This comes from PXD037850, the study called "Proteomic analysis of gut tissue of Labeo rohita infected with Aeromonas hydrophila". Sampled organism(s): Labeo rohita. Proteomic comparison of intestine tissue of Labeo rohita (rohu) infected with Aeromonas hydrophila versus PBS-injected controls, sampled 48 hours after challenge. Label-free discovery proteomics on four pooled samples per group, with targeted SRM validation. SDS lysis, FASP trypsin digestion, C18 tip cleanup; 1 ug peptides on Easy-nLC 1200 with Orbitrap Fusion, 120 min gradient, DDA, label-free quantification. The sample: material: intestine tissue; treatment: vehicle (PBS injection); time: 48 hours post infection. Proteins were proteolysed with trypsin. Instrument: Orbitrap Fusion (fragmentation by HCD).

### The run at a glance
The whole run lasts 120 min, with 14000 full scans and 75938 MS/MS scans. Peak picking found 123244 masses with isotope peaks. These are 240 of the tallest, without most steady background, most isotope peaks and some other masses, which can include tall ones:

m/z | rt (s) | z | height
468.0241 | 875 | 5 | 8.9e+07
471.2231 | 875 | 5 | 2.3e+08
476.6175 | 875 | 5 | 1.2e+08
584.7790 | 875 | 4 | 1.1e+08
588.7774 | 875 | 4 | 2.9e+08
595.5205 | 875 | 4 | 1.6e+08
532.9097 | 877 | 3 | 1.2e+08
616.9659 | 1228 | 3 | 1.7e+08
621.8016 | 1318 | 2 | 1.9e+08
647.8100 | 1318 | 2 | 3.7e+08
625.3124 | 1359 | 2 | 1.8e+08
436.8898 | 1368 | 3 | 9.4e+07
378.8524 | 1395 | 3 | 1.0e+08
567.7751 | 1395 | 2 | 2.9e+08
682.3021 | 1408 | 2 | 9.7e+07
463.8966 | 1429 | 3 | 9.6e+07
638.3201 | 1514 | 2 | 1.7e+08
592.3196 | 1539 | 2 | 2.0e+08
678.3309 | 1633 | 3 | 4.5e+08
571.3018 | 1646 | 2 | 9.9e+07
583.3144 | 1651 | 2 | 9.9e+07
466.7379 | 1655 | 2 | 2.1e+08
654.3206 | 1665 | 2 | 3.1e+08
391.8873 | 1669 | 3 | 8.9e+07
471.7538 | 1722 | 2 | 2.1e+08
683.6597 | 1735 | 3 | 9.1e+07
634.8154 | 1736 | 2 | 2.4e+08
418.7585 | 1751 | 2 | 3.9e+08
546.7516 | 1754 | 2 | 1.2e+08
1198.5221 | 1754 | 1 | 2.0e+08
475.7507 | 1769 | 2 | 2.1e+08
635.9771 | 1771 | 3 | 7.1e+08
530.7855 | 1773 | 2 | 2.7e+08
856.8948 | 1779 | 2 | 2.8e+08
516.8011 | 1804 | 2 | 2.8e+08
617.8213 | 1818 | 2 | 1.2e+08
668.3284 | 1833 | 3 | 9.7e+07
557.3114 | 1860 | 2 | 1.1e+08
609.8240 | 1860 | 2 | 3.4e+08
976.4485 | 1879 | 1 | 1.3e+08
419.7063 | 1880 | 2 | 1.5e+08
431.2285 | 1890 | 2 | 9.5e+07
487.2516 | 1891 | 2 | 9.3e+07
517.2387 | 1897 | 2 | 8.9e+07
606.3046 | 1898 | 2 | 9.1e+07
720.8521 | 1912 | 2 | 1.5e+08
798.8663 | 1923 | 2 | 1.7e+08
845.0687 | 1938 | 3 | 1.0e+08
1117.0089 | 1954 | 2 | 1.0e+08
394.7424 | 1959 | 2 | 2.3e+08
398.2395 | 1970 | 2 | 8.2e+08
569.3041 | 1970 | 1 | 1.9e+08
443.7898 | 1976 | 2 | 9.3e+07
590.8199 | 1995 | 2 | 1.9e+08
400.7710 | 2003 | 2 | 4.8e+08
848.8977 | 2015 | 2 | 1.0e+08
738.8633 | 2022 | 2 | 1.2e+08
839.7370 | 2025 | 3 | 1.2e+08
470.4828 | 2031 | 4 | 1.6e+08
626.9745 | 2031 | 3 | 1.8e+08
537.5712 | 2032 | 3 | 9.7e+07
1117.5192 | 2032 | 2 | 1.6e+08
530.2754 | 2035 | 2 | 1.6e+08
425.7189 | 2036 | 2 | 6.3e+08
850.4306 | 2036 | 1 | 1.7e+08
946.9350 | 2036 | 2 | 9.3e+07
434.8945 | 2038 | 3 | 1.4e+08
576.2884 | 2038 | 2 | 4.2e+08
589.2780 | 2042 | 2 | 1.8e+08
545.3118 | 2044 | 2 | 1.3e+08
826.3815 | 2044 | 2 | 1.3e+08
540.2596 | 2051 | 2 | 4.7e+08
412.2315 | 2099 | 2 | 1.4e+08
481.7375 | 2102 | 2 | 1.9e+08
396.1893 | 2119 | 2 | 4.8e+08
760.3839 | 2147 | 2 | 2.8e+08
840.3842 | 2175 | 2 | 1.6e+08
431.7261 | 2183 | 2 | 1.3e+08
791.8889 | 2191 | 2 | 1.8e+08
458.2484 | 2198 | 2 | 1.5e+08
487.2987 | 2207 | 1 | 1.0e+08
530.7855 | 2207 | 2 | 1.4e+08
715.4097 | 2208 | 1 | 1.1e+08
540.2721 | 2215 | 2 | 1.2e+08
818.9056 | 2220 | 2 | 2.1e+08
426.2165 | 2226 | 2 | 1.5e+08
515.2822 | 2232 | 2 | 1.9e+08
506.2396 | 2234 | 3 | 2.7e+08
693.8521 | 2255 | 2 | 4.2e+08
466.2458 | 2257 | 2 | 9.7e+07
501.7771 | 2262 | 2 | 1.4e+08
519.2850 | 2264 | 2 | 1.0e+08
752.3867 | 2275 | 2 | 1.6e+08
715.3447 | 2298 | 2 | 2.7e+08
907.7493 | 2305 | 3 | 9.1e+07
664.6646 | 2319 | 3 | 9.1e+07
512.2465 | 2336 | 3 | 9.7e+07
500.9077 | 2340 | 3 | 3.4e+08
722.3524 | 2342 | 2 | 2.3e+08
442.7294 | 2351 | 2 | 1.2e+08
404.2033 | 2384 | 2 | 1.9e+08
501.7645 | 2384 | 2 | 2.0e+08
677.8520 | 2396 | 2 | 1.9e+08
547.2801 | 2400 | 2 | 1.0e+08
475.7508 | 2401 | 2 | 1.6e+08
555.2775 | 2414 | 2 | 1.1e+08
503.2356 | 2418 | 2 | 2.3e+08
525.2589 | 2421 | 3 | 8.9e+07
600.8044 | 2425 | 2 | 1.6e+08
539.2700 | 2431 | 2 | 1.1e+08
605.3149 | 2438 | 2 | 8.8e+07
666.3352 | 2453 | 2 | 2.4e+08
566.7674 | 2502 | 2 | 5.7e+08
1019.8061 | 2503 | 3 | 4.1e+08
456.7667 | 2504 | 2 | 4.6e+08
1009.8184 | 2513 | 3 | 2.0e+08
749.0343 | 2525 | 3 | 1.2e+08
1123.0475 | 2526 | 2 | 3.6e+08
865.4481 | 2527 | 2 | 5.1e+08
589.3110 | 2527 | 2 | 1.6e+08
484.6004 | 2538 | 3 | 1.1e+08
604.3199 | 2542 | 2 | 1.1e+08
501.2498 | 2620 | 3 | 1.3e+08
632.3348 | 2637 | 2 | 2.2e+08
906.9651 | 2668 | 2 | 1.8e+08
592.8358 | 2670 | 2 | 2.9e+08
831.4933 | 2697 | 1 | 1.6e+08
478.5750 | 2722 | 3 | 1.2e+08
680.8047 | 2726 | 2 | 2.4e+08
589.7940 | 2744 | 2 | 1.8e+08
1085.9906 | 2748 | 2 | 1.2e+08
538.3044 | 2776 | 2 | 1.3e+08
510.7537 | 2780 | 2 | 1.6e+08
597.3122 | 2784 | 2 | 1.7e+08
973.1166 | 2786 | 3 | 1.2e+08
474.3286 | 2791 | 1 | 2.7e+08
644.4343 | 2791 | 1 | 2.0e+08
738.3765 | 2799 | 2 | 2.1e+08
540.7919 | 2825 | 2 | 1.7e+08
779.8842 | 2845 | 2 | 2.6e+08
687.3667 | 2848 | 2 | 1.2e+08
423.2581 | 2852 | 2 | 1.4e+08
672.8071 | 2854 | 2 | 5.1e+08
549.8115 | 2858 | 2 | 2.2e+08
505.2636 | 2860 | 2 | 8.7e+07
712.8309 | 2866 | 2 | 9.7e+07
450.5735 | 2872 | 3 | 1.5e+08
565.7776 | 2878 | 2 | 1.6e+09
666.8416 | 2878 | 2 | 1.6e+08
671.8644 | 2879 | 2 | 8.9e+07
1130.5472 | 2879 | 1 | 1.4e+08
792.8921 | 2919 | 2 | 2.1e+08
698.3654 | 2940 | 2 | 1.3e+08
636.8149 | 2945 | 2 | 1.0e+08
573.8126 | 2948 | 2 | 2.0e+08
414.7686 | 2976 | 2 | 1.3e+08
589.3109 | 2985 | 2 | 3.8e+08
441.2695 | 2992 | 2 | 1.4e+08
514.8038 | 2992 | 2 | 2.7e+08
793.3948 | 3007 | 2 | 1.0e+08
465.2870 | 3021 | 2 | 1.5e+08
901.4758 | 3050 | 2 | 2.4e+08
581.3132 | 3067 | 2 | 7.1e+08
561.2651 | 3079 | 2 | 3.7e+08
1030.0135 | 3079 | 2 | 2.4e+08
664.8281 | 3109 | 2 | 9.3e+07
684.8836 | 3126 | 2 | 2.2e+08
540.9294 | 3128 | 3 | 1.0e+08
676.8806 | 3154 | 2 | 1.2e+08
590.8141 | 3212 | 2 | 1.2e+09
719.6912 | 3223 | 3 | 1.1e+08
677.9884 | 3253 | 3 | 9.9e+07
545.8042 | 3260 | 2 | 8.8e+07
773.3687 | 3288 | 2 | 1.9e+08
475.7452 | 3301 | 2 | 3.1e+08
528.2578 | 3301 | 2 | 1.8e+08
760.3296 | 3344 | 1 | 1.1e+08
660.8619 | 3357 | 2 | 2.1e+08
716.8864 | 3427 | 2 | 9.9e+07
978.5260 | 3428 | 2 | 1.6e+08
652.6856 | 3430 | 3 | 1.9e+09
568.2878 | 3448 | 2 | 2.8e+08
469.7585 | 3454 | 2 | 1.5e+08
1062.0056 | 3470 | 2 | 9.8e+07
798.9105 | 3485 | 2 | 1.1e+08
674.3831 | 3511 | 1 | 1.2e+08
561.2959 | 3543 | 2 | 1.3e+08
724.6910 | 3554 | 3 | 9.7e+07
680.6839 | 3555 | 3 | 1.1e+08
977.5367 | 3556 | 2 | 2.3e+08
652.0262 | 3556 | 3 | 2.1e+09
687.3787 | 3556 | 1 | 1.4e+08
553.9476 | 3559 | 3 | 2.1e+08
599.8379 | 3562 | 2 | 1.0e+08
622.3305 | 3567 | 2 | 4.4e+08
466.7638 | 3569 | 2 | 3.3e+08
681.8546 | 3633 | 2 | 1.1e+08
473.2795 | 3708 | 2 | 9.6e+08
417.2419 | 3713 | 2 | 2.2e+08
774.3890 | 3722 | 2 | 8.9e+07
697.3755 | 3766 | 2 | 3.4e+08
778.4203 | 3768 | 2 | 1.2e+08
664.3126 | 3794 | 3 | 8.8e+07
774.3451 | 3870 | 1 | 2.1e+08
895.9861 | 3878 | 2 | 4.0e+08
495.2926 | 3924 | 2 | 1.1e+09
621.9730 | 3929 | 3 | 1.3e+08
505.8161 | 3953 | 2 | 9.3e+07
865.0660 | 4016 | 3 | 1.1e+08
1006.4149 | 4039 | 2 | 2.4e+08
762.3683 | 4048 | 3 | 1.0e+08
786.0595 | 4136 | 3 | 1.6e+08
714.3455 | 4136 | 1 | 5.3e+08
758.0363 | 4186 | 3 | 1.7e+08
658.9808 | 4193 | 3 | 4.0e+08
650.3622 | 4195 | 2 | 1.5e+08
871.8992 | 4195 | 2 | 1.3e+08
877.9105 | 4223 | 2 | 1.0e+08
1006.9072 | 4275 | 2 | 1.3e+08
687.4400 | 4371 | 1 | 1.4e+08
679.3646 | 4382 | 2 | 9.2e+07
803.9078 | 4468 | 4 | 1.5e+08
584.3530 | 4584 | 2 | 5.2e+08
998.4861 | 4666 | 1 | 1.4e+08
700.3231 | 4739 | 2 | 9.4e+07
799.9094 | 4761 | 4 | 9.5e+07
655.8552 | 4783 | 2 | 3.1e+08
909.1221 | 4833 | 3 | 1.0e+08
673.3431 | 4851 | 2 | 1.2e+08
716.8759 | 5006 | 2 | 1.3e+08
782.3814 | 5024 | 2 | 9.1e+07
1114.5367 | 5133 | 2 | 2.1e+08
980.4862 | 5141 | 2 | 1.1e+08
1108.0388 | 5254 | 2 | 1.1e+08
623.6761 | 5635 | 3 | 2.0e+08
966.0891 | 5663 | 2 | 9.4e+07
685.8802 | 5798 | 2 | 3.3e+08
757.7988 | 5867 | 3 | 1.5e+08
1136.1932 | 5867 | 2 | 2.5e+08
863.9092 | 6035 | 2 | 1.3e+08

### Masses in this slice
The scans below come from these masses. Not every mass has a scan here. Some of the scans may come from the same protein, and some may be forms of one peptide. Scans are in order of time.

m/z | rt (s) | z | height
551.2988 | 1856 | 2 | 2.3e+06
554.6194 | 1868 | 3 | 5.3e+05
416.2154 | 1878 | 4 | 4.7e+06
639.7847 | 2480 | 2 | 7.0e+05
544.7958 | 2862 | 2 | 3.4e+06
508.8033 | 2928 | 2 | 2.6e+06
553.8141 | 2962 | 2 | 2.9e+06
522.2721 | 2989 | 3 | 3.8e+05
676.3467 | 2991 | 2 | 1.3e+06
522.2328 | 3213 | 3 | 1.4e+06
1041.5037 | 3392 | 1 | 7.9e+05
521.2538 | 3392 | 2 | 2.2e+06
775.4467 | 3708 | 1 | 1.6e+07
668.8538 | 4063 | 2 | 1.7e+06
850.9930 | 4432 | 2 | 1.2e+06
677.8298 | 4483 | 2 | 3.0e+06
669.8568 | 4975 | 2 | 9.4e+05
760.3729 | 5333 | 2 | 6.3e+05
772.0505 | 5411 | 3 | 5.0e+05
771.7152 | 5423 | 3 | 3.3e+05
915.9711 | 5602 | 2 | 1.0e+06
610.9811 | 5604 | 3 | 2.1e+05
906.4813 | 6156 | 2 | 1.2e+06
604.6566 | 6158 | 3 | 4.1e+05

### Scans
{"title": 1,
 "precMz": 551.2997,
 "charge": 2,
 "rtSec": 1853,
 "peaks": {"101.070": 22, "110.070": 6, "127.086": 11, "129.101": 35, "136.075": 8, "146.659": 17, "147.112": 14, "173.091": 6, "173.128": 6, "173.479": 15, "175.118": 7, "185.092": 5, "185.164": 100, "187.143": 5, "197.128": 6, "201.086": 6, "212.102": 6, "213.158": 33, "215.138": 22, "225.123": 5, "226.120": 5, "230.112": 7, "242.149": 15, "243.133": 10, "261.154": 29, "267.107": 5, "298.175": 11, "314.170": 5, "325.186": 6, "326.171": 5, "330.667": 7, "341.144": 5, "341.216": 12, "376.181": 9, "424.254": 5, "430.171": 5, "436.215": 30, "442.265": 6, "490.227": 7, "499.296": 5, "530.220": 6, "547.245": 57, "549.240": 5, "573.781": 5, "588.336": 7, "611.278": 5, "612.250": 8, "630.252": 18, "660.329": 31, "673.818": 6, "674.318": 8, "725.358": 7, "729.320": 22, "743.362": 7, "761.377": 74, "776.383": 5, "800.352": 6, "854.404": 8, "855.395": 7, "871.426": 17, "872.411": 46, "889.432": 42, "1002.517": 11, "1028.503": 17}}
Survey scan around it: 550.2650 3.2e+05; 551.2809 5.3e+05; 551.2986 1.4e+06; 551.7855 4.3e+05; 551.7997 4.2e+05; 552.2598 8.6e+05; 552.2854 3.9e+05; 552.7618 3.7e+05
Call: VLQTLGNDNK [99%]
Protein: Unconventional myosin-Ic (H4Q32_002797, A0ABQ8MP12)
Interpreted peaks: a2+ at 185.164; y7+ at 761.377; y5+ at 547.245; y8-NH3+ at 872.411; y8+ at 889.432; y1-H2O+ at 129.101; b2+ at 213.158; y6+ at 660.329; y8-H2O++ at 436.215; y2+ at 261.154; Imm-Q at 101.070; internal TL at 215.138; y8-H2O+ at 871.426; internal LQ at 242.149; y1+ at 147.112; b3+ at 341.216; y9+ at 1002.517; y3+ at 376.181; internal QT at 230.112; y6++ at 330.667; y7-H2O+ at 743.362; y4+ at 490.227; internal QT-H2O at 212.102; y5-NH3+ at 530.220; internal TL-H2O at 197.128; b4+ at 442.265; internal TL-CO at 187.143; b4-H2O+ at 424.254

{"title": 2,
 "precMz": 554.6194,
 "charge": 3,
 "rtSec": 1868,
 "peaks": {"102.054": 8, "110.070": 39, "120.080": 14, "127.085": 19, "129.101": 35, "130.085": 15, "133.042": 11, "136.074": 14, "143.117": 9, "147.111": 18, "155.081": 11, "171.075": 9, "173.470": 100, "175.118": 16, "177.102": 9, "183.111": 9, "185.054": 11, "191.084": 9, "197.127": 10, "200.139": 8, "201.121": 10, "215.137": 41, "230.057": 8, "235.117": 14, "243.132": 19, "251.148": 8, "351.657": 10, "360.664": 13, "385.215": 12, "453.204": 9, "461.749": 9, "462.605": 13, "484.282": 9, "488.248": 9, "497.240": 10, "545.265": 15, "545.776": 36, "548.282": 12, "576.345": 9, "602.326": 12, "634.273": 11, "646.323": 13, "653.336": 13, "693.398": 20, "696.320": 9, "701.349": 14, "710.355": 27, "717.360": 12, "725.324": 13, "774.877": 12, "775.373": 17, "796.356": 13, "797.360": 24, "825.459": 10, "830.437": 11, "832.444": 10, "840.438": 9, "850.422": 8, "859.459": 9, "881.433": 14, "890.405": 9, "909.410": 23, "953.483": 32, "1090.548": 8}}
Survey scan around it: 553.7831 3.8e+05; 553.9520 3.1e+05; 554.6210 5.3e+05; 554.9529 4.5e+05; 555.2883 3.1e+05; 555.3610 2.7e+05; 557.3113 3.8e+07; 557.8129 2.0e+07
Call: LEDTLGGHAHFVTHK [99%]
Protein: Unconventional myosin-Ic (H4Q32_002797, A0ABQ8MP12)
Interpreted peaks: a2+ at 215.137; Imm-H at 110.070; y10++ at 545.776; y1-H2O+ at 129.101; y13++ at 710.355; b2+ at 243.132; y1+ at 147.111; y14++ isotope at 775.373; y1-NH3+ at 130.085; y13-H2O++ at 701.349; Imm-F at 120.080; y11++ at 602.326; y3+ at 385.215; y14++ at 774.877; y4+ at 484.282; y10+ at 1090.548; Imm-E at 102.054

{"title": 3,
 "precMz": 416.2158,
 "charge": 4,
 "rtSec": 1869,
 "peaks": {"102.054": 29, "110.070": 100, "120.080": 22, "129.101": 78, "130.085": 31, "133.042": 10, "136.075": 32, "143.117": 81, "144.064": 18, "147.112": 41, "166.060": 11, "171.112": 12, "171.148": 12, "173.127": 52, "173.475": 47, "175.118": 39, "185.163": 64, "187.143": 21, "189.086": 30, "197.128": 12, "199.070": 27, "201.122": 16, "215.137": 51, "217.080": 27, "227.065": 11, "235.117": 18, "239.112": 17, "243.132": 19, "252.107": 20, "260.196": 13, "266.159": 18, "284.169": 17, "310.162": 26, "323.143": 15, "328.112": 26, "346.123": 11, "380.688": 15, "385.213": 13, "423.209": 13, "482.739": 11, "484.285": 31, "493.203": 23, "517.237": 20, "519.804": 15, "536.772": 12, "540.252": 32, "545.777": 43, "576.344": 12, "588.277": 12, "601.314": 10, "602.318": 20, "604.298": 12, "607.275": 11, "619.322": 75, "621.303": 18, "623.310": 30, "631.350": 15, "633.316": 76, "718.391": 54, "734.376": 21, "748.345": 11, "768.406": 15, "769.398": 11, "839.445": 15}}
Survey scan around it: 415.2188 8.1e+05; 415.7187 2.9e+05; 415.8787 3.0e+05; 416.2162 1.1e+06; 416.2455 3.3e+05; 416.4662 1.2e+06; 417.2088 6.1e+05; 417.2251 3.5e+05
Same neutral mass as scan 2, in a different charge state and at about the same time. Recurring here: that scan's b2+, y1+, y3+, y4+, y10++ and y11++.
Call: LEDTLGGHAHFVTHK [99%]
Protein: Unconventional myosin-Ic (H4Q32_002797, A0ABQ8MP12)
Interpreted peaks: Imm-H at 110.070; y1-H2O+ at 129.101; a2+ at 215.137; y10++ at 545.777; y1+ at 147.112; y4+ at 484.285; y1-NH3+ at 130.085; Imm-E at 102.054; internal EDT-H2O at 328.112; Imm-F at 120.080; y11++ at 602.318; internal GGH at 252.107; b2+ at 243.132; y2-H2O+ at 266.159; y2+ at 284.169; internal GGHA at 323.143; y5+ at 631.350; y7+ at 839.445; y6+ at 768.406; y3+ at 385.213; y10-H2O++ at 536.772; internal EDT at 346.123

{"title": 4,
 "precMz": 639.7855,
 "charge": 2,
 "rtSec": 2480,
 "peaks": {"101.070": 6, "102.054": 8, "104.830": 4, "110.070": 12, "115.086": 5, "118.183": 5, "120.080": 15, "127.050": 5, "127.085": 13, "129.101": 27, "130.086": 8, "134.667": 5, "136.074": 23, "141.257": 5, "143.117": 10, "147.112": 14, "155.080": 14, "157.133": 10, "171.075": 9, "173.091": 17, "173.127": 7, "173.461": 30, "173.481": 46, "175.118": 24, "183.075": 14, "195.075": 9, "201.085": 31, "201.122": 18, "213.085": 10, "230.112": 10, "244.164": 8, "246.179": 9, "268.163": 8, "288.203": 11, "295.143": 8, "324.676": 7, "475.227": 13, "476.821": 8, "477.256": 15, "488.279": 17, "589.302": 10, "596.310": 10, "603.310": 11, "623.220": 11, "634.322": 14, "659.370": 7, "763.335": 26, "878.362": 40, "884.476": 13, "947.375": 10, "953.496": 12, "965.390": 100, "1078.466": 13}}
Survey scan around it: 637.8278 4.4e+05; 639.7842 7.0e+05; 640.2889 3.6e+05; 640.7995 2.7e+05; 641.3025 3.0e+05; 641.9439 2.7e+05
Call: EAISDC(cam)DEALR [99%]
Protein: Mitochondrial import receptor subunit TOM34 (H4Q32_012495, A0ABQ8MLZ0)
Interpreted peaks: y8+ at 965.390; y7+ at 878.362; b2+ at 201.085; y6+ at 763.335; y1+ at 175.118; internal IS at 201.122; y4+ at 488.279; a2+ at 173.091; b2-H2O+ at 183.075; y9+ at 1078.466; y5+ at 603.310; y2+ at 288.203; y8-H2O+ at 947.375; a1+ at 102.054; internal IS-CO at 173.127

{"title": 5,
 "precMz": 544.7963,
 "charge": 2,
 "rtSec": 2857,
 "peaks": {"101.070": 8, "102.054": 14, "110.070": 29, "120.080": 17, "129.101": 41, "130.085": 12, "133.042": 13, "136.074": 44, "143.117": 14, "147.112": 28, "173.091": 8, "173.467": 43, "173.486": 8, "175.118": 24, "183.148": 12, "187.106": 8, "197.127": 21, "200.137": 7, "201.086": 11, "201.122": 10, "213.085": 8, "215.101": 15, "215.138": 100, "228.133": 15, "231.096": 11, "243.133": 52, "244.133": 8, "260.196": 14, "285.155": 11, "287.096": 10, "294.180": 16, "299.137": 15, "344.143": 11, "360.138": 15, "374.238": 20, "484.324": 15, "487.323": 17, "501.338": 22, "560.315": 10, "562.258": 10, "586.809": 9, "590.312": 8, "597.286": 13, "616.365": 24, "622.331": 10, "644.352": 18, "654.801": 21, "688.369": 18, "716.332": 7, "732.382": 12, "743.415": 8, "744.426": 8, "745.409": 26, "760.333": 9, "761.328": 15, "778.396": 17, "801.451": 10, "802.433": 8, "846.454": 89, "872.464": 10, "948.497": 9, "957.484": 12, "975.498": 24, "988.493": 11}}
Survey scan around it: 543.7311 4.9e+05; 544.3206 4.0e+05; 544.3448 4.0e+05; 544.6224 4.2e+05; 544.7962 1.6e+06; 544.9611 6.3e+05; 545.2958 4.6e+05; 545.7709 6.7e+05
Call: LETEEINLK [99%]
Protein: Unconventional myosin-Ic (H4Q32_002797, A0ABQ8MP12)
Interpreted peaks: a2+ at 215.138; y7+ at 846.454; b2+ at 243.133; y1-H2O+ at 129.101; y1+ at 147.112; y6+ at 745.409; y8+ at 975.498; y5+ at 616.365; y3+ at 374.238; y4+ at 487.323; internal ETE at 360.138; Imm-E at 102.054; y2+ at 260.196; y1-NH3+ at 130.085; y8-H2O+ at 957.484

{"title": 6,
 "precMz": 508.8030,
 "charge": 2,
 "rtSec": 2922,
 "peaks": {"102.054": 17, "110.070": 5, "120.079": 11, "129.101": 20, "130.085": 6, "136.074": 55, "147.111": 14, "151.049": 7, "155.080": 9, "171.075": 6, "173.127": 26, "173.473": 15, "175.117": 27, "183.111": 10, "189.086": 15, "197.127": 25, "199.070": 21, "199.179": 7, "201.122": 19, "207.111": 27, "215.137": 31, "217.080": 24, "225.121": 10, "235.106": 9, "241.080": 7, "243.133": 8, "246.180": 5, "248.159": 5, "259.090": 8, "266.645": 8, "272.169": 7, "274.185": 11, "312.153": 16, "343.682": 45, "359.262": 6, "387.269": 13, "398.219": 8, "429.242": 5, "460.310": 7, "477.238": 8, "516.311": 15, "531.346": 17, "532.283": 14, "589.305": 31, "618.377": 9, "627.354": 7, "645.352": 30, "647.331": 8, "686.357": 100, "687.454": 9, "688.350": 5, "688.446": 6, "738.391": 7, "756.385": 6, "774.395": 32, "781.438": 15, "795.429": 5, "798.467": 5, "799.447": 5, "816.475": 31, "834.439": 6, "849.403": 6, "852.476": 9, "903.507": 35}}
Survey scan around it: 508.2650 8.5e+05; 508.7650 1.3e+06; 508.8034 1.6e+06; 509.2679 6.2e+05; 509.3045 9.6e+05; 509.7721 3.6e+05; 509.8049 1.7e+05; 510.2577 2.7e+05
Call: LSEGVATLVK [99%]
Protein: Unconventional myosin-Ic (H4Q32_002797, A0ABQ8MP12)
Interpreted peaks: y9+ at 903.507; y8+ at 816.475; a2+ at 173.127; y1-H2O+ at 129.101; b2+ at 201.122; y5+ at 531.346; Imm-E at 102.054; b3-H2O+ at 312.153; y1+ at 147.111; b2-H2O+ at 183.111; b9-H2O+ at 852.476; y4+ at 460.310; y1-NH3+ at 130.085; y3+ at 359.262; y8-NH3+ at 799.447; y8-H2O+ at 798.467; y2+ at 246.180

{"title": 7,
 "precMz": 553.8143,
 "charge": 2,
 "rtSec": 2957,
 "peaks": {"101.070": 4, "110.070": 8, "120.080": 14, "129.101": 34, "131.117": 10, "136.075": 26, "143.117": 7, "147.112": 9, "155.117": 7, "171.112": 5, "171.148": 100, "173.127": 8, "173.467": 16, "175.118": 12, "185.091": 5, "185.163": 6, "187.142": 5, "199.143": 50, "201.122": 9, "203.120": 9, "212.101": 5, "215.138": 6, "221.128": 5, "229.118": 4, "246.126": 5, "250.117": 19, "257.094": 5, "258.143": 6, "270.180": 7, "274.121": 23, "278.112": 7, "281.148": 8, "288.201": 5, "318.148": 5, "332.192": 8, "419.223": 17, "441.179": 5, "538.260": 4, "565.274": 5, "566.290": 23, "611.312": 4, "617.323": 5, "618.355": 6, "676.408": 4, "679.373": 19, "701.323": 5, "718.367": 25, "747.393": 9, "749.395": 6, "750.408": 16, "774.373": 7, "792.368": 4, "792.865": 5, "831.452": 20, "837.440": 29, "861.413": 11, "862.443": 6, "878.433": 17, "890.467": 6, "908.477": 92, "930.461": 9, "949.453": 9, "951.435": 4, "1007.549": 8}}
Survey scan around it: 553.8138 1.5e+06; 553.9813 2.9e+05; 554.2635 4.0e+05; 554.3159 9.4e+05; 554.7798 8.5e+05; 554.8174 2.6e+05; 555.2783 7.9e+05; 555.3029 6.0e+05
Call: VVASAIFSGQK [99%]
Protein: Unconventional myosin-Ic (H4Q32_002797, A0ABQ8MP12)
Interpreted peaks: a2+ at 171.148; y9+ at 908.477; b2+ at 199.143; y1-H2O+ at 129.101; y8+ at 837.440; y5+ at 566.290; y6+ at 679.373; y4+ at 419.223; y7+ at 750.408; Imm-F at 120.080; y1+ at 147.112; y10+ at 1007.549; y3+ at 332.192; b3+ at 270.180; internal VA-CO at 143.117; y9-H2O+ at 890.467; y2-NH3+ at 258.143; internal VA at 171.112; Imm-Q at 101.070

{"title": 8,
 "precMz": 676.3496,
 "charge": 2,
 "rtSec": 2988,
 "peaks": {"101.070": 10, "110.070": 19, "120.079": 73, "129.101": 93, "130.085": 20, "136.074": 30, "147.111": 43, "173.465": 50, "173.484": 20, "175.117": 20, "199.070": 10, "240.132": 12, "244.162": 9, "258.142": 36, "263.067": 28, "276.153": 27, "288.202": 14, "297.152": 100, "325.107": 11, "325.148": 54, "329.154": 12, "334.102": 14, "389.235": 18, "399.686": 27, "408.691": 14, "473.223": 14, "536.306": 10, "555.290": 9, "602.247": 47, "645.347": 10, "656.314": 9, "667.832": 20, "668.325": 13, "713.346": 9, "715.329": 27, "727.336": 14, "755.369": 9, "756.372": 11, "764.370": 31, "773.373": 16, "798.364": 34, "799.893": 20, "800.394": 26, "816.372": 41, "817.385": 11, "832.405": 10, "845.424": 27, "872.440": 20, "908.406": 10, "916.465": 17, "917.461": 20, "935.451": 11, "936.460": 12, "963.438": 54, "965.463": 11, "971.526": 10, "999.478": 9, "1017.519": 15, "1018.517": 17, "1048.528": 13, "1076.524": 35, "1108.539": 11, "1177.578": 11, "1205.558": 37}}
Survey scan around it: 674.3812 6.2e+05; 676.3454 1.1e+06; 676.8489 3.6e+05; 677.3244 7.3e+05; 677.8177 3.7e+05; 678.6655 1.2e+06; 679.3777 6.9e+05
Call: RGDASDITFLEK [99%]
Protein: Unconventional myosin-Ic (H4Q32_002797, A0ABQ8MP12)
Interpreted peaks: y1-H2O+ at 129.101; Imm-F at 120.079; b9+ at 963.438; b6+ at 602.247; y1+ at 147.111; b8+ at 816.372; b11+ at 1205.558; y2-H2O+ at 258.142; b10+ at 1076.524; b8-H2O+ at 798.364; b7+ at 715.329; b8-H2O++ at 399.686; y2+ at 276.153; y1-NH3+ at 130.085; p-NH3++ at 667.832; y3+ at 389.235; b9-H2O++ at 473.223; b8++ at 408.691; a10+ at 1048.528; y8-NH3+ isotope at 936.460; b3+ at 329.154; y8-NH3+ at 935.451; a11+ at 1177.578; y4+ at 536.306
Apparently also in the isolation window: M(ox)DATAAELVEER (2+, m/z 675.81): y1+ at 175.117; b2+ at 263.067; b3+ at 334.102; y5+ at 645.347; y7+ at 845.424; y8+ at 916.465

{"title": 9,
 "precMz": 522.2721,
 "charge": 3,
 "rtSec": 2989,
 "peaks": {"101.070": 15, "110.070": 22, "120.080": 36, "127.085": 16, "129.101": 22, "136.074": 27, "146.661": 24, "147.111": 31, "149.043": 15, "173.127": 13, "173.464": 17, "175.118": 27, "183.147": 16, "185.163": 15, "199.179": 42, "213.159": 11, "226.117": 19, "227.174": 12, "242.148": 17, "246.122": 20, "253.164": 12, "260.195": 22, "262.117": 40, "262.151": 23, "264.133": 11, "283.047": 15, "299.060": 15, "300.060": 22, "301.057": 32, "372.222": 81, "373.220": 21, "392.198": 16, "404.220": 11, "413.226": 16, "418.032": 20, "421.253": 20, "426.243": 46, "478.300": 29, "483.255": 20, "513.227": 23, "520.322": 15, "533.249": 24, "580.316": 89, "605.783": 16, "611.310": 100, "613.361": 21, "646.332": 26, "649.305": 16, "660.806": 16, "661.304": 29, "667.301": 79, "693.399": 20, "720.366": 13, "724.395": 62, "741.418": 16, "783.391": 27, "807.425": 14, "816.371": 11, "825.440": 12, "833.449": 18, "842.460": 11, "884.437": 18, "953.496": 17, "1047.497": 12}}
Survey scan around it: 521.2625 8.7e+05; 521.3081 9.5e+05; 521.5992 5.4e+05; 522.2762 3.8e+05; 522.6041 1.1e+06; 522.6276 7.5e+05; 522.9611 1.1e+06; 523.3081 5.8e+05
Call: ILQYYTHIC(cam)PTR [99%]
Protein: Unconventional myosin-Ic (H4Q32_002797, A0ABQ8MP12)
Interpreted peaks: a2+ at 199.179; y10-NH3++ at 661.304; Imm-Y at 136.074; y6+ at 783.391; y1+ at 175.118; y5+ at 646.332; y4+ at 533.249; Imm-H at 110.070; y3+ at 373.220; y7+ at 884.437; y10-H2O++ at 660.806; y9++ at 605.783; y6++ at 392.198; Imm-Q at 101.070; b2+ at 227.174; y8+ at 1047.497
Apparently also in the isolation window: LRPEDITQIQPQK (3+, m/z 522.63): y1+ at 147.111; y3+ at 372.222; b5+ at 611.310; y5+ at 613.361; b6+ at 724.395; y6+ at 741.418; b7+ at 825.440; b8+ at 953.496

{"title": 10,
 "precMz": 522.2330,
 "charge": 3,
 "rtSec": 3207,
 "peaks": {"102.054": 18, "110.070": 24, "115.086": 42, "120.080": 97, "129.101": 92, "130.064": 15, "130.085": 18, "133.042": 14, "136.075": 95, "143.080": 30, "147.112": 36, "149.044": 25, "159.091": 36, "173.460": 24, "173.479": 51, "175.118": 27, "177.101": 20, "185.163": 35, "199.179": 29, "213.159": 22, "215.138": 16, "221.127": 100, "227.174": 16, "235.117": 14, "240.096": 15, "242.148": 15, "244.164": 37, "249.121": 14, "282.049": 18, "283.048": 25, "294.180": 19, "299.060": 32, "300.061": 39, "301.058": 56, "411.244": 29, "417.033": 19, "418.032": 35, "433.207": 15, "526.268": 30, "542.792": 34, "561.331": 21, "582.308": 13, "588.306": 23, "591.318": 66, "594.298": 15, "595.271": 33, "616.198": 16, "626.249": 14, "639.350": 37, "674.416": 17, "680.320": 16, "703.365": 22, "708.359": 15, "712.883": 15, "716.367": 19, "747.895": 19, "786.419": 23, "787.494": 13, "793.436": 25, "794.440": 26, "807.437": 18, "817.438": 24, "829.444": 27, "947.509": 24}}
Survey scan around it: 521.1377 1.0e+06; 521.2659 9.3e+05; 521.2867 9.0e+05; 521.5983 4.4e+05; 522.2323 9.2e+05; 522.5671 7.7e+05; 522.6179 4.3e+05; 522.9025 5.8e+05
Call: C(cam)PDNEYFLDHVR [99%]
Protein: Unconventional myosin-Ic (H4Q32_002797, A0ABQ8MP12)
Interpreted peaks: Imm-F at 120.080; Imm-Y at 136.075; y5+ at 639.350; y4+ at 526.268; y3+ at 411.244; y1+ at 175.118; Imm-H at 110.070; y6+ at 786.419; Imm-E at 102.054; b5+ at 616.198; a1+ at 133.042

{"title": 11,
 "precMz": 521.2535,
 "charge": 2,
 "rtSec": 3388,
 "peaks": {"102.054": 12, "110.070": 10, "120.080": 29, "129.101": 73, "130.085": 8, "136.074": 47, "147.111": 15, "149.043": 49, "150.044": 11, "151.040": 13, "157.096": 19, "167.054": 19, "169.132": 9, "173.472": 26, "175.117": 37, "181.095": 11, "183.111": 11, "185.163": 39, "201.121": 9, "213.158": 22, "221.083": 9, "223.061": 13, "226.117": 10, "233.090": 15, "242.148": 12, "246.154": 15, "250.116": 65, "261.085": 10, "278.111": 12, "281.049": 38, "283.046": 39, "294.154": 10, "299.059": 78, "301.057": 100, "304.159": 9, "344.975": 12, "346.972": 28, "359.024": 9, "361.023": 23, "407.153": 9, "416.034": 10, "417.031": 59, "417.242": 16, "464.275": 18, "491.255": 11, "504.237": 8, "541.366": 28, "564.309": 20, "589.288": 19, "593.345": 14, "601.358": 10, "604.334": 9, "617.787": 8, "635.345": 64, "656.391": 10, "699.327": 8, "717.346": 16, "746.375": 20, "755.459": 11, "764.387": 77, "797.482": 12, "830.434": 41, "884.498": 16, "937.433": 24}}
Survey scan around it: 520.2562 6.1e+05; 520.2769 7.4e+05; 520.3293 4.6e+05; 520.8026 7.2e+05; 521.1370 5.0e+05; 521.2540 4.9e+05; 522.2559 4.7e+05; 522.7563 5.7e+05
Call: NYEAFLER [99%]
Protein: Unconventional myosin-Ic (H4Q32_002797, A0ABQ8MP12)
Interpreted peaks: y6+ at 764.387; a2+ at 250.116; y5+ at 635.345; Imm-Y at 136.074; y1+ at 175.117; Imm-F at 120.080; y4+ at 564.309; y6-H2O+ at 746.375; y3+ at 417.242; b2+ at 278.111; Imm-E at 102.054; b2-NH3+ at 261.085; y2+ at 304.159; b3+ at 407.153

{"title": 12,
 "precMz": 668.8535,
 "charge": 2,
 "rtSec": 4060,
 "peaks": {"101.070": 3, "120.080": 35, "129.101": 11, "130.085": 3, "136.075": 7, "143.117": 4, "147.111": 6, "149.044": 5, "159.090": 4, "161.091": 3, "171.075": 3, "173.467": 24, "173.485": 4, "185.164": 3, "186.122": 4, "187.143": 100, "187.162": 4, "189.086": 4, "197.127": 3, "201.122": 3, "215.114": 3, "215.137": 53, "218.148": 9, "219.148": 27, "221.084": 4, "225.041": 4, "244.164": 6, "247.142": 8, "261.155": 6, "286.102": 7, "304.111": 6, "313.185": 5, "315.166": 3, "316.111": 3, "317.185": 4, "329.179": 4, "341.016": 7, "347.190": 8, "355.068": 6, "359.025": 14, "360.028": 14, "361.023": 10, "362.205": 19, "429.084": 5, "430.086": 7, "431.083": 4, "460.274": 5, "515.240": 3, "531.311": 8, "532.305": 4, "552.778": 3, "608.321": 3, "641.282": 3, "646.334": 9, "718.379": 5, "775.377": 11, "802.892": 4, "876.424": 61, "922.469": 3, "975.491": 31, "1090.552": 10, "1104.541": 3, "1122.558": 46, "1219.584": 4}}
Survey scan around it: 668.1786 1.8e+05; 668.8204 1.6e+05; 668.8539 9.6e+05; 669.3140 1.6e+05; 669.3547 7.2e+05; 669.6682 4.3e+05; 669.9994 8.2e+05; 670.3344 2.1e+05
Call: TLFVTEDALEAK [99%]
Protein: Unconventional myosin-Ic (H4Q32_002797, A0ABQ8MP12)
Interpreted peaks: a2+ at 187.143; y8+ at 876.424; b2+ at 215.137; y10+ at 1122.558; Imm-F at 120.080; y9+ at 975.491; internal FV-CO at 219.148; b3+ at 362.205; y7+ at 775.377; y1-H2O+ at 129.101; y2+ at 218.148; y6+ at 646.334; internal FV at 247.142; y3+ at 347.190; y5+ at 531.311; internal LF at 261.155; y1+ at 147.111; y4+ at 460.274; y3-H2O+ at 329.179; b2-H2O+ at 197.127; y2-NH3+ at 201.122; y10-H2O++ at 552.778; y1-NH3+ at 130.085; internal EDA at 316.111; y10-H2O+ at 1104.541

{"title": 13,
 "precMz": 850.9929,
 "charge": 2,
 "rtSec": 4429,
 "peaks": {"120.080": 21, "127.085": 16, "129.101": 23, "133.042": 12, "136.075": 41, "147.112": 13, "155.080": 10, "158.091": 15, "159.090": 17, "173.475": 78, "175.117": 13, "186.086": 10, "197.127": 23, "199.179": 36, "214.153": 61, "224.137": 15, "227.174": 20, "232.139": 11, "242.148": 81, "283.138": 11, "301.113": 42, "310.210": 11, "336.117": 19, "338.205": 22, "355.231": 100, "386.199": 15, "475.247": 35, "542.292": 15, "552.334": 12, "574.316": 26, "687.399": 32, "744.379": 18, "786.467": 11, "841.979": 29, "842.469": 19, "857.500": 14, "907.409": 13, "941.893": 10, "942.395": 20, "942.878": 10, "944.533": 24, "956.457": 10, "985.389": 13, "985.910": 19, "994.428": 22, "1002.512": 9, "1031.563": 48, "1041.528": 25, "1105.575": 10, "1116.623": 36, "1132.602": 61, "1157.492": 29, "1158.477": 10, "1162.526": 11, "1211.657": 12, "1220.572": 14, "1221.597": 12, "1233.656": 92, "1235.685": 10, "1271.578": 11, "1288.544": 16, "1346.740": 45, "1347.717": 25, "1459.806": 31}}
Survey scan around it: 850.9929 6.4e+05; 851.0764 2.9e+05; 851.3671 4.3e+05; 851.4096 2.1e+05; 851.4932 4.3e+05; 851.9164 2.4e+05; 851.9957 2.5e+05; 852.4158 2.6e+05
Call: QLLLTTSSAVLVQEAK [99%]
Protein: Unconventional myosin-Ic (H4Q32_002797, A0ABQ8MP12)
Interpreted peaks: b3+ at 355.231; y12+ at 1233.656; b2+ at 242.148; y11+ at 1132.602; a2+ at 214.153; y10+ at 1031.563; y13+ at 1346.740; internal LL-CO at 199.179; y4+ at 475.247; y6+ at 687.399; p-H2O++ at 841.979; y5+ at 574.316; y9+ at 944.533; y1-H2O+ at 129.101; b3-NH3+ at 338.205; internal LL at 227.174; p-NH3++ at 842.469; b2-H2O+ at 224.137; y8+ at 857.500; y1+ at 147.112; b5-NH3+ at 552.334; y7+ at 786.467

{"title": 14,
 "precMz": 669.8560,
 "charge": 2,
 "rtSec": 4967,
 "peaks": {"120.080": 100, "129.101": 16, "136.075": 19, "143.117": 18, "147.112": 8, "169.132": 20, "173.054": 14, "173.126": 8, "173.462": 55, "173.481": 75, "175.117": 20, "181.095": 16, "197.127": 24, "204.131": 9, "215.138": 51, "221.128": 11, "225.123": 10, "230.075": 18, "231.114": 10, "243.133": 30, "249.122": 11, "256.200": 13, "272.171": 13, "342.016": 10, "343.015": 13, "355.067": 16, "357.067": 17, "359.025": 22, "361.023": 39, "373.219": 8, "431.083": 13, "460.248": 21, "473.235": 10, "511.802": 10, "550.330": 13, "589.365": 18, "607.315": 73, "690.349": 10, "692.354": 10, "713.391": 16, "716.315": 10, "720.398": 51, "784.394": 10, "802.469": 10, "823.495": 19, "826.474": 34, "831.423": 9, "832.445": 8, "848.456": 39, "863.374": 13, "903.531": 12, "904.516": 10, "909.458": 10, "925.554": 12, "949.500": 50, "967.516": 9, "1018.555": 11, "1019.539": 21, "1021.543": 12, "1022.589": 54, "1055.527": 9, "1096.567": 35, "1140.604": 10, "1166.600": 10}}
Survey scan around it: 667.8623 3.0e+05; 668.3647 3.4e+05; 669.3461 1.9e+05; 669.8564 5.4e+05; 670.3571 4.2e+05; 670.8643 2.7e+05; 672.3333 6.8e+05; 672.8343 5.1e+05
Call: ELFTQIFSTPR [99%]
Protein: Ribosome biogenesis protein BRX1 homolog (ROHU_035427, A0A498MD24)
Interpreted peaks: Imm-F at 120.080; y5+ at 607.315; a2+ at 215.138; y6+ at 720.398; y8+ at 949.500; y7+ at 848.456; y9+ at 1096.567; b2+ at 243.133; y4+ at 460.248; y1+ at 175.117; y2+ at 272.171; b2-H2O+ at 225.123; b4-H2O+ at 473.235; y7-NH3+ at 831.423; y3+ at 373.219

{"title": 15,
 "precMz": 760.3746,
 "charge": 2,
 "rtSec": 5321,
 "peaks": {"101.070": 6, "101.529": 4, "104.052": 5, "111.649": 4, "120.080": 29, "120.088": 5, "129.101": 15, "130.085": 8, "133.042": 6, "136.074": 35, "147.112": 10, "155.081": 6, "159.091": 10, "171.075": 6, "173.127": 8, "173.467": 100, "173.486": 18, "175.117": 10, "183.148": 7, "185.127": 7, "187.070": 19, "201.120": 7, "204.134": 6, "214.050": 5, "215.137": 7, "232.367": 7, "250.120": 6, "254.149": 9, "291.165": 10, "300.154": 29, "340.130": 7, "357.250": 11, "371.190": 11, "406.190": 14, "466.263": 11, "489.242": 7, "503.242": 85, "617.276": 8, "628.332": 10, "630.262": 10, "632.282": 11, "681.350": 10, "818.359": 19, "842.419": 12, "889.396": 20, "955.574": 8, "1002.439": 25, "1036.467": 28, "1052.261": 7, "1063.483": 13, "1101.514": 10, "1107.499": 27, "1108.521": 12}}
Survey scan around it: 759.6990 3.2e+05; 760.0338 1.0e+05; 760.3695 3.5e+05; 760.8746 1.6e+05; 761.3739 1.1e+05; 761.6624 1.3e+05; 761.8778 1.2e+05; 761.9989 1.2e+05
Call: EGIIAFAWEPN(deam)GSK [98%]
Protein: Eukaryotic translation initiation factor 3 subunit B (EIF3B, A0A498M6G7)
Interpreted peaks: y5+ at 503.242; Imm-F at 120.080; b3+ at 300.154; y9+ at 1036.467; y10+ at 1107.499; y8+ at 889.396; b2+ at 187.070; y7+ at 818.359; y1-H2O+ at 129.101; y4+ at 406.190; y6+ at 632.282; b5-H2O+ at 466.263; y1+ at 147.112; y3+ at 291.165; Imm-W at 159.091; y1-NH3+ at 130.085; internal IA at 185.127

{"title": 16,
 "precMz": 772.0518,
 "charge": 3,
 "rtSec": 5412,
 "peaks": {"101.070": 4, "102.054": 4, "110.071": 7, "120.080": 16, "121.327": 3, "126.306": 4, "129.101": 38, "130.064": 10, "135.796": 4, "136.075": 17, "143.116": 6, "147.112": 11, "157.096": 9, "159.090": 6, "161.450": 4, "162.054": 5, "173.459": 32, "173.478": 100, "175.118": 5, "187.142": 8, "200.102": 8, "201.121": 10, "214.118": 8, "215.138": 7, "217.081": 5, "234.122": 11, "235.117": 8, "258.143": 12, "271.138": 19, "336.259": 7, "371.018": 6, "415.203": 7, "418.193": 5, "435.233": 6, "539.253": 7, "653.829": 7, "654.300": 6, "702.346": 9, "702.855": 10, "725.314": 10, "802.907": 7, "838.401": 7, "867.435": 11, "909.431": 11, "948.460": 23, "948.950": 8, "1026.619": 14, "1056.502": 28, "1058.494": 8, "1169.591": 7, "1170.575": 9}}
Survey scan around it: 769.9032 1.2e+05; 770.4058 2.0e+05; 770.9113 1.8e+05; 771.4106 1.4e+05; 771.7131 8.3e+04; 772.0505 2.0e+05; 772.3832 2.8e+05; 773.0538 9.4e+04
Call: GVNFYEISPHIFALADNSYR picked at isotope +1 [99%]
Protein: Unconventional myosin-Ic (H4Q32_002797, A0ABQ8MP12)
Interpreted peaks: a2+ at 129.101; y9+ at 1056.502; y16++ at 948.460; b3+ at 271.138; Imm-Y at 136.075; Imm-F at 120.080; y8+ at 909.431; y6+ at 725.314; b12++ at 702.855; y12++ at 702.346; b2+ at 157.096; y10+ at 1169.591; Imm-H at 110.071; y7+ at 838.401; y11++ at 653.829; y4+ at 539.253; internal ISPH at 435.233; y1+ at 175.118; Imm-E at 102.054

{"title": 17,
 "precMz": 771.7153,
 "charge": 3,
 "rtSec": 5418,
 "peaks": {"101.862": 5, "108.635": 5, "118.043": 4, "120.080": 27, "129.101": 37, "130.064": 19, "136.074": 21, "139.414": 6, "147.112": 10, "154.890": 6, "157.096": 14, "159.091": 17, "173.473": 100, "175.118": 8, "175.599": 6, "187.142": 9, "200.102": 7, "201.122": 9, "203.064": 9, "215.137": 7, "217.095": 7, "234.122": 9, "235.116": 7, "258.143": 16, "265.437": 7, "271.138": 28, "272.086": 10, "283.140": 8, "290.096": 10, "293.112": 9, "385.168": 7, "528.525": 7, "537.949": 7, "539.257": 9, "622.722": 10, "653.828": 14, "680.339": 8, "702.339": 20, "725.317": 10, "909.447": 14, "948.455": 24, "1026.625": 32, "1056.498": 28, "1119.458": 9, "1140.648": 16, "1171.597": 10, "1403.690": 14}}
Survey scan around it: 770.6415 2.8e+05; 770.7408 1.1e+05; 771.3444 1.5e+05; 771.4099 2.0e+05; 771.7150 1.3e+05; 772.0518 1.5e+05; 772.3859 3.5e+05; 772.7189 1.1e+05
Call: GVNFYEISPHIFALADNSYR [99%]
Protein: Unconventional myosin-Ic (H4Q32_002797, A0ABQ8MP12)
Interpreted peaks: a2+ at 129.101; y9+ at 1056.498; b3+ at 271.138; Imm-F at 120.080; y16++ at 948.455; Imm-Y at 136.074; y12++ at 702.339; y11++ at 653.828; y8+ at 909.447; b2+ at 157.096; y12+ at 1403.690; y6+ at 725.317; y4+ at 539.257; y1+ at 175.118

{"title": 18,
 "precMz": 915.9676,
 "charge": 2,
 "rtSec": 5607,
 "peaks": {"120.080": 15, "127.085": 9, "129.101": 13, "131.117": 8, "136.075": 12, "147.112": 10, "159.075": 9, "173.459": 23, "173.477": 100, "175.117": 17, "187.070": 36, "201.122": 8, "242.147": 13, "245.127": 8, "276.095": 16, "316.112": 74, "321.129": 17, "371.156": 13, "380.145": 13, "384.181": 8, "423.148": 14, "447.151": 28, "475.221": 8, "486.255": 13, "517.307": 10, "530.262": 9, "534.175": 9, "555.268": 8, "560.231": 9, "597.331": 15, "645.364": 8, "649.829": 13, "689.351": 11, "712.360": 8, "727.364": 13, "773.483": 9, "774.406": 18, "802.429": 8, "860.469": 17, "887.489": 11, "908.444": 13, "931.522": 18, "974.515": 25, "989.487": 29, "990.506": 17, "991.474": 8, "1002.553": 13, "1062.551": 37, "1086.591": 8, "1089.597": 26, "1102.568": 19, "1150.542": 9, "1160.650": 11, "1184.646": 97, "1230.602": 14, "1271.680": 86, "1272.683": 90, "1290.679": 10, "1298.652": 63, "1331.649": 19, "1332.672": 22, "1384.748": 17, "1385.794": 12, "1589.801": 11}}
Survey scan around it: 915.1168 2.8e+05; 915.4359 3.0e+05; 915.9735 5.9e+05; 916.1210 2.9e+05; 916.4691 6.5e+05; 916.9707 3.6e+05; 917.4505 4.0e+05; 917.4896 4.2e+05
Call: GEEMISPLSLEQALSAR [99%]
Protein: Unconventional myosin-Ic (H4Q32_002797, A0ABQ8MP12)
Interpreted peaks: y11+ at 1184.646; y12+ isotope at 1272.683; y12+ at 1271.680; b3+ at 316.112; b2+ at 187.070; b4+ at 447.151; y9+ at 974.515; y7+ at 774.406; y1+ at 175.117; y8+ at 887.489; y5+ at 517.307; b5+ at 560.231; a2+ at 159.075; y6+ at 645.364

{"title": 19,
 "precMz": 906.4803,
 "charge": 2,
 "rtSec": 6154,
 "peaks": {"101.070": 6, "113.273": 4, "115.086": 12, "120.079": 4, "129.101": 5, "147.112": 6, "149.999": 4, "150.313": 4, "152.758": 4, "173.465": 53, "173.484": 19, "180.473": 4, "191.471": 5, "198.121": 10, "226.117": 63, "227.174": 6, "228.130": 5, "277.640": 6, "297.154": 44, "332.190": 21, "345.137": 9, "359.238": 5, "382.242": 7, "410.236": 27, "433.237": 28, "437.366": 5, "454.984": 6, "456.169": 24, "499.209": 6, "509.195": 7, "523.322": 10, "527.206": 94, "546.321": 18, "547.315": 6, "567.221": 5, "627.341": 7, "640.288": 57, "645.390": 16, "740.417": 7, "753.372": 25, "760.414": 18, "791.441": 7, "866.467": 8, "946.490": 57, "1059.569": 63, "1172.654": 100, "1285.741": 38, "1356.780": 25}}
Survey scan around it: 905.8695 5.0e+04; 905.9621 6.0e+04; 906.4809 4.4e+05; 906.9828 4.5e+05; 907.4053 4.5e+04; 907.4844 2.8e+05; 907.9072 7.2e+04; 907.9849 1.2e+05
Call: DDPQAIIIWDVLTGQK [99%]
Protein: Eukaryotic translation initiation factor 3 subunit B (EIF3B, A0A498M6G7)
Interpreted peaks: y10+ at 1172.654; b5+ at 527.206; y9+ at 1059.569; internal PQ at 226.117; y8+ at 946.490; b6+ at 640.288; internal PQA at 297.154; y11+ at 1285.741; y4+ at 433.237; internal PQAI at 410.236; b7+ at 753.372; y12+ at 1356.780; b4+ at 456.169; y3+ at 332.190; y5+ at 546.321; y7+ at 760.414; y6+ at 645.390; internal PQ-CO at 198.121; internal PQAII at 523.322; y14++ at 791.441; b5-H2O+ at 509.195; internal II at 227.174; y1+ at 147.112; Imm-Q at 101.070; a5+ at 499.209; y1-H2O+ at 129.101

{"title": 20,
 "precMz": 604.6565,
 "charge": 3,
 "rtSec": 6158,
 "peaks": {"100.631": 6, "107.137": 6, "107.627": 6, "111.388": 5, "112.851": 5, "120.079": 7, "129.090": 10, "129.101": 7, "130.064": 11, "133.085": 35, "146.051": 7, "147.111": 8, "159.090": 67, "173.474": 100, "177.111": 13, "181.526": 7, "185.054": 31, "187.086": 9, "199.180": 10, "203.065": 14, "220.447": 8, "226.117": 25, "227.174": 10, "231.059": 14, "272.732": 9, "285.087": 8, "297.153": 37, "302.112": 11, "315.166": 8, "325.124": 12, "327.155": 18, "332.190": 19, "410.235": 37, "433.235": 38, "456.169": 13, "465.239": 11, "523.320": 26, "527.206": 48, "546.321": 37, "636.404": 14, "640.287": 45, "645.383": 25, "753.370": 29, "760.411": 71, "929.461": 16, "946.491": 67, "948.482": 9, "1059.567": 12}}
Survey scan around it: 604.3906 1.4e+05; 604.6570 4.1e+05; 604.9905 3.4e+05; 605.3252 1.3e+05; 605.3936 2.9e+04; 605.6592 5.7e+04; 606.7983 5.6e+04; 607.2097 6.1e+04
The same neutral mass as scan 19, at another charge and at about the same time. Shared peaks include that scan's y1+, y3+, y4+, y5+, y6+, y7+, y8+ and y9+.
Call: DDPQAIIIWDVLTGQK [99%]
Protein: Eukaryotic translation initiation factor 3 subunit B (EIF3B, A0A498M6G7)
Interpreted peaks: y7+ at 760.411; y8+ at 946.491; Imm-W at 159.090; b5+ at 527.206; b6+ at 640.287; y4+ at 433.235; y5+ at 546.321; internal PQAI at 410.235; internal PQA at 297.153; b7+ at 753.370; internal PQAII at 523.320; internal PQ at 226.117; y6+ at 645.383; y3+ at 332.190; y8-NH3+ at 929.461; b2+ at 231.059; internal PQAIII at 636.404; a2+ at 203.065; b4+ at 456.169; y9+ at 1059.567; internal WD at 302.112; y8-NH3++ at 465.239; internal II-CO at 199.180; internal II at 227.174; y3-NH3+ at 315.166; y1+ at 147.111; y1-H2O+ at 129.101

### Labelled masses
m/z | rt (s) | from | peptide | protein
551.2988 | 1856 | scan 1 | VLQTLGNDNK | Unconventional myosin-Ic (A0ABQ8MP12)
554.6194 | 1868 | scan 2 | LEDTLGGHAHFVTHK | Unconventional myosin-Ic (A0ABQ8MP12)
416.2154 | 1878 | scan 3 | LEDTLGGHAHFVTHK | Unconventional myosin-Ic (A0ABQ8MP12)
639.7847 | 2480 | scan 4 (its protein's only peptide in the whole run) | EAISDC(cam)DEALR | Mitochondrial import receptor subunit TOM34 (A0ABQ8MLZ0) (rests on one peptide)
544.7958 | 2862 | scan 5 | LETEEINLK | Unconventional myosin-Ic (A0ABQ8MP12)
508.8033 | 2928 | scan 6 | LSEGVATLVK | Unconventional myosin-Ic (A0ABQ8MP12)
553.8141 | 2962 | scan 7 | VVASAIFSGQK | Unconventional myosin-Ic (A0ABQ8MP12)
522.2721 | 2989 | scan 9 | ILQYYTHIC(cam)PTR | Unconventional myosin-Ic (A0ABQ8MP12)
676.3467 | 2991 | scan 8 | RGDASDITFLEK | Unconventional myosin-Ic (A0ABQ8MP12)
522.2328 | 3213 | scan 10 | C(cam)PDNEYFLDHVR | Unconventional myosin-Ic (A0ABQ8MP12)
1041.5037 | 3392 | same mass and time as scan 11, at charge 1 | NYEAFLER | Unconventional myosin-Ic (A0ABQ8MP12)
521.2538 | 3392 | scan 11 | NYEAFLER | Unconventional myosin-Ic (A0ABQ8MP12)
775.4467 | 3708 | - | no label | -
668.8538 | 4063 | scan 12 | TLFVTEDALEAK | Unconventional myosin-Ic (A0ABQ8MP12)
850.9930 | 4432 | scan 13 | QLLLTTSSAVLVQEAK | Unconventional myosin-Ic (A0ABQ8MP12)
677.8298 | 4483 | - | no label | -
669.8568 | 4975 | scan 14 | ELFTQIFSTPR | Ribosome biogenesis protein BRX1 homolog (A0A498MD24)
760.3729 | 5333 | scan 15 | EGIIAFAWEPN(deam)GSK | EIF3B
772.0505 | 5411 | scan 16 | GVNFYEISPHIFALADNSYR picked at isotope +1 | Unconventional myosin-Ic (A0ABQ8MP12)
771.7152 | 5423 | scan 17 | GVNFYEISPHIFALADNSYR | Unconventional myosin-Ic (A0ABQ8MP12)
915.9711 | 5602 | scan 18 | GEEMISPLSLEQALSAR | Unconventional myosin-Ic (A0ABQ8MP12)
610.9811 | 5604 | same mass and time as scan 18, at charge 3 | GEEMISPLSLEQALSAR | Unconventional myosin-Ic (A0ABQ8MP12)
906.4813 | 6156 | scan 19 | DDPQAIIIWDVLTGQK | EIF3B
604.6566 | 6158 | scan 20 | DDPQAIIIWDVLTGQK | EIF3B

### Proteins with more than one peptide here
- Scans 1, 2, 3, 5, 6, 7, 8, 9, 10, 11, 12, 13, 16, 17 and 18: 13 peptides of Unconventional myosin-Ic (H4Q32_002797, A0ABQ8MP12). These scans cover residues 103-122, 150-161, 360-376, 499-525, 665-672, 688-697, 720-731, 800-811, 873-883, 899-917 and 938-953 of its 1060 residues.
- Scans 15, 19 and 20: 2 peptides of Eukaryotic translation initiation factor 3 subunit B (EIF3B, A0A498M6G7). These scans cover residues 267-282 and 431-444 of its 681 residues.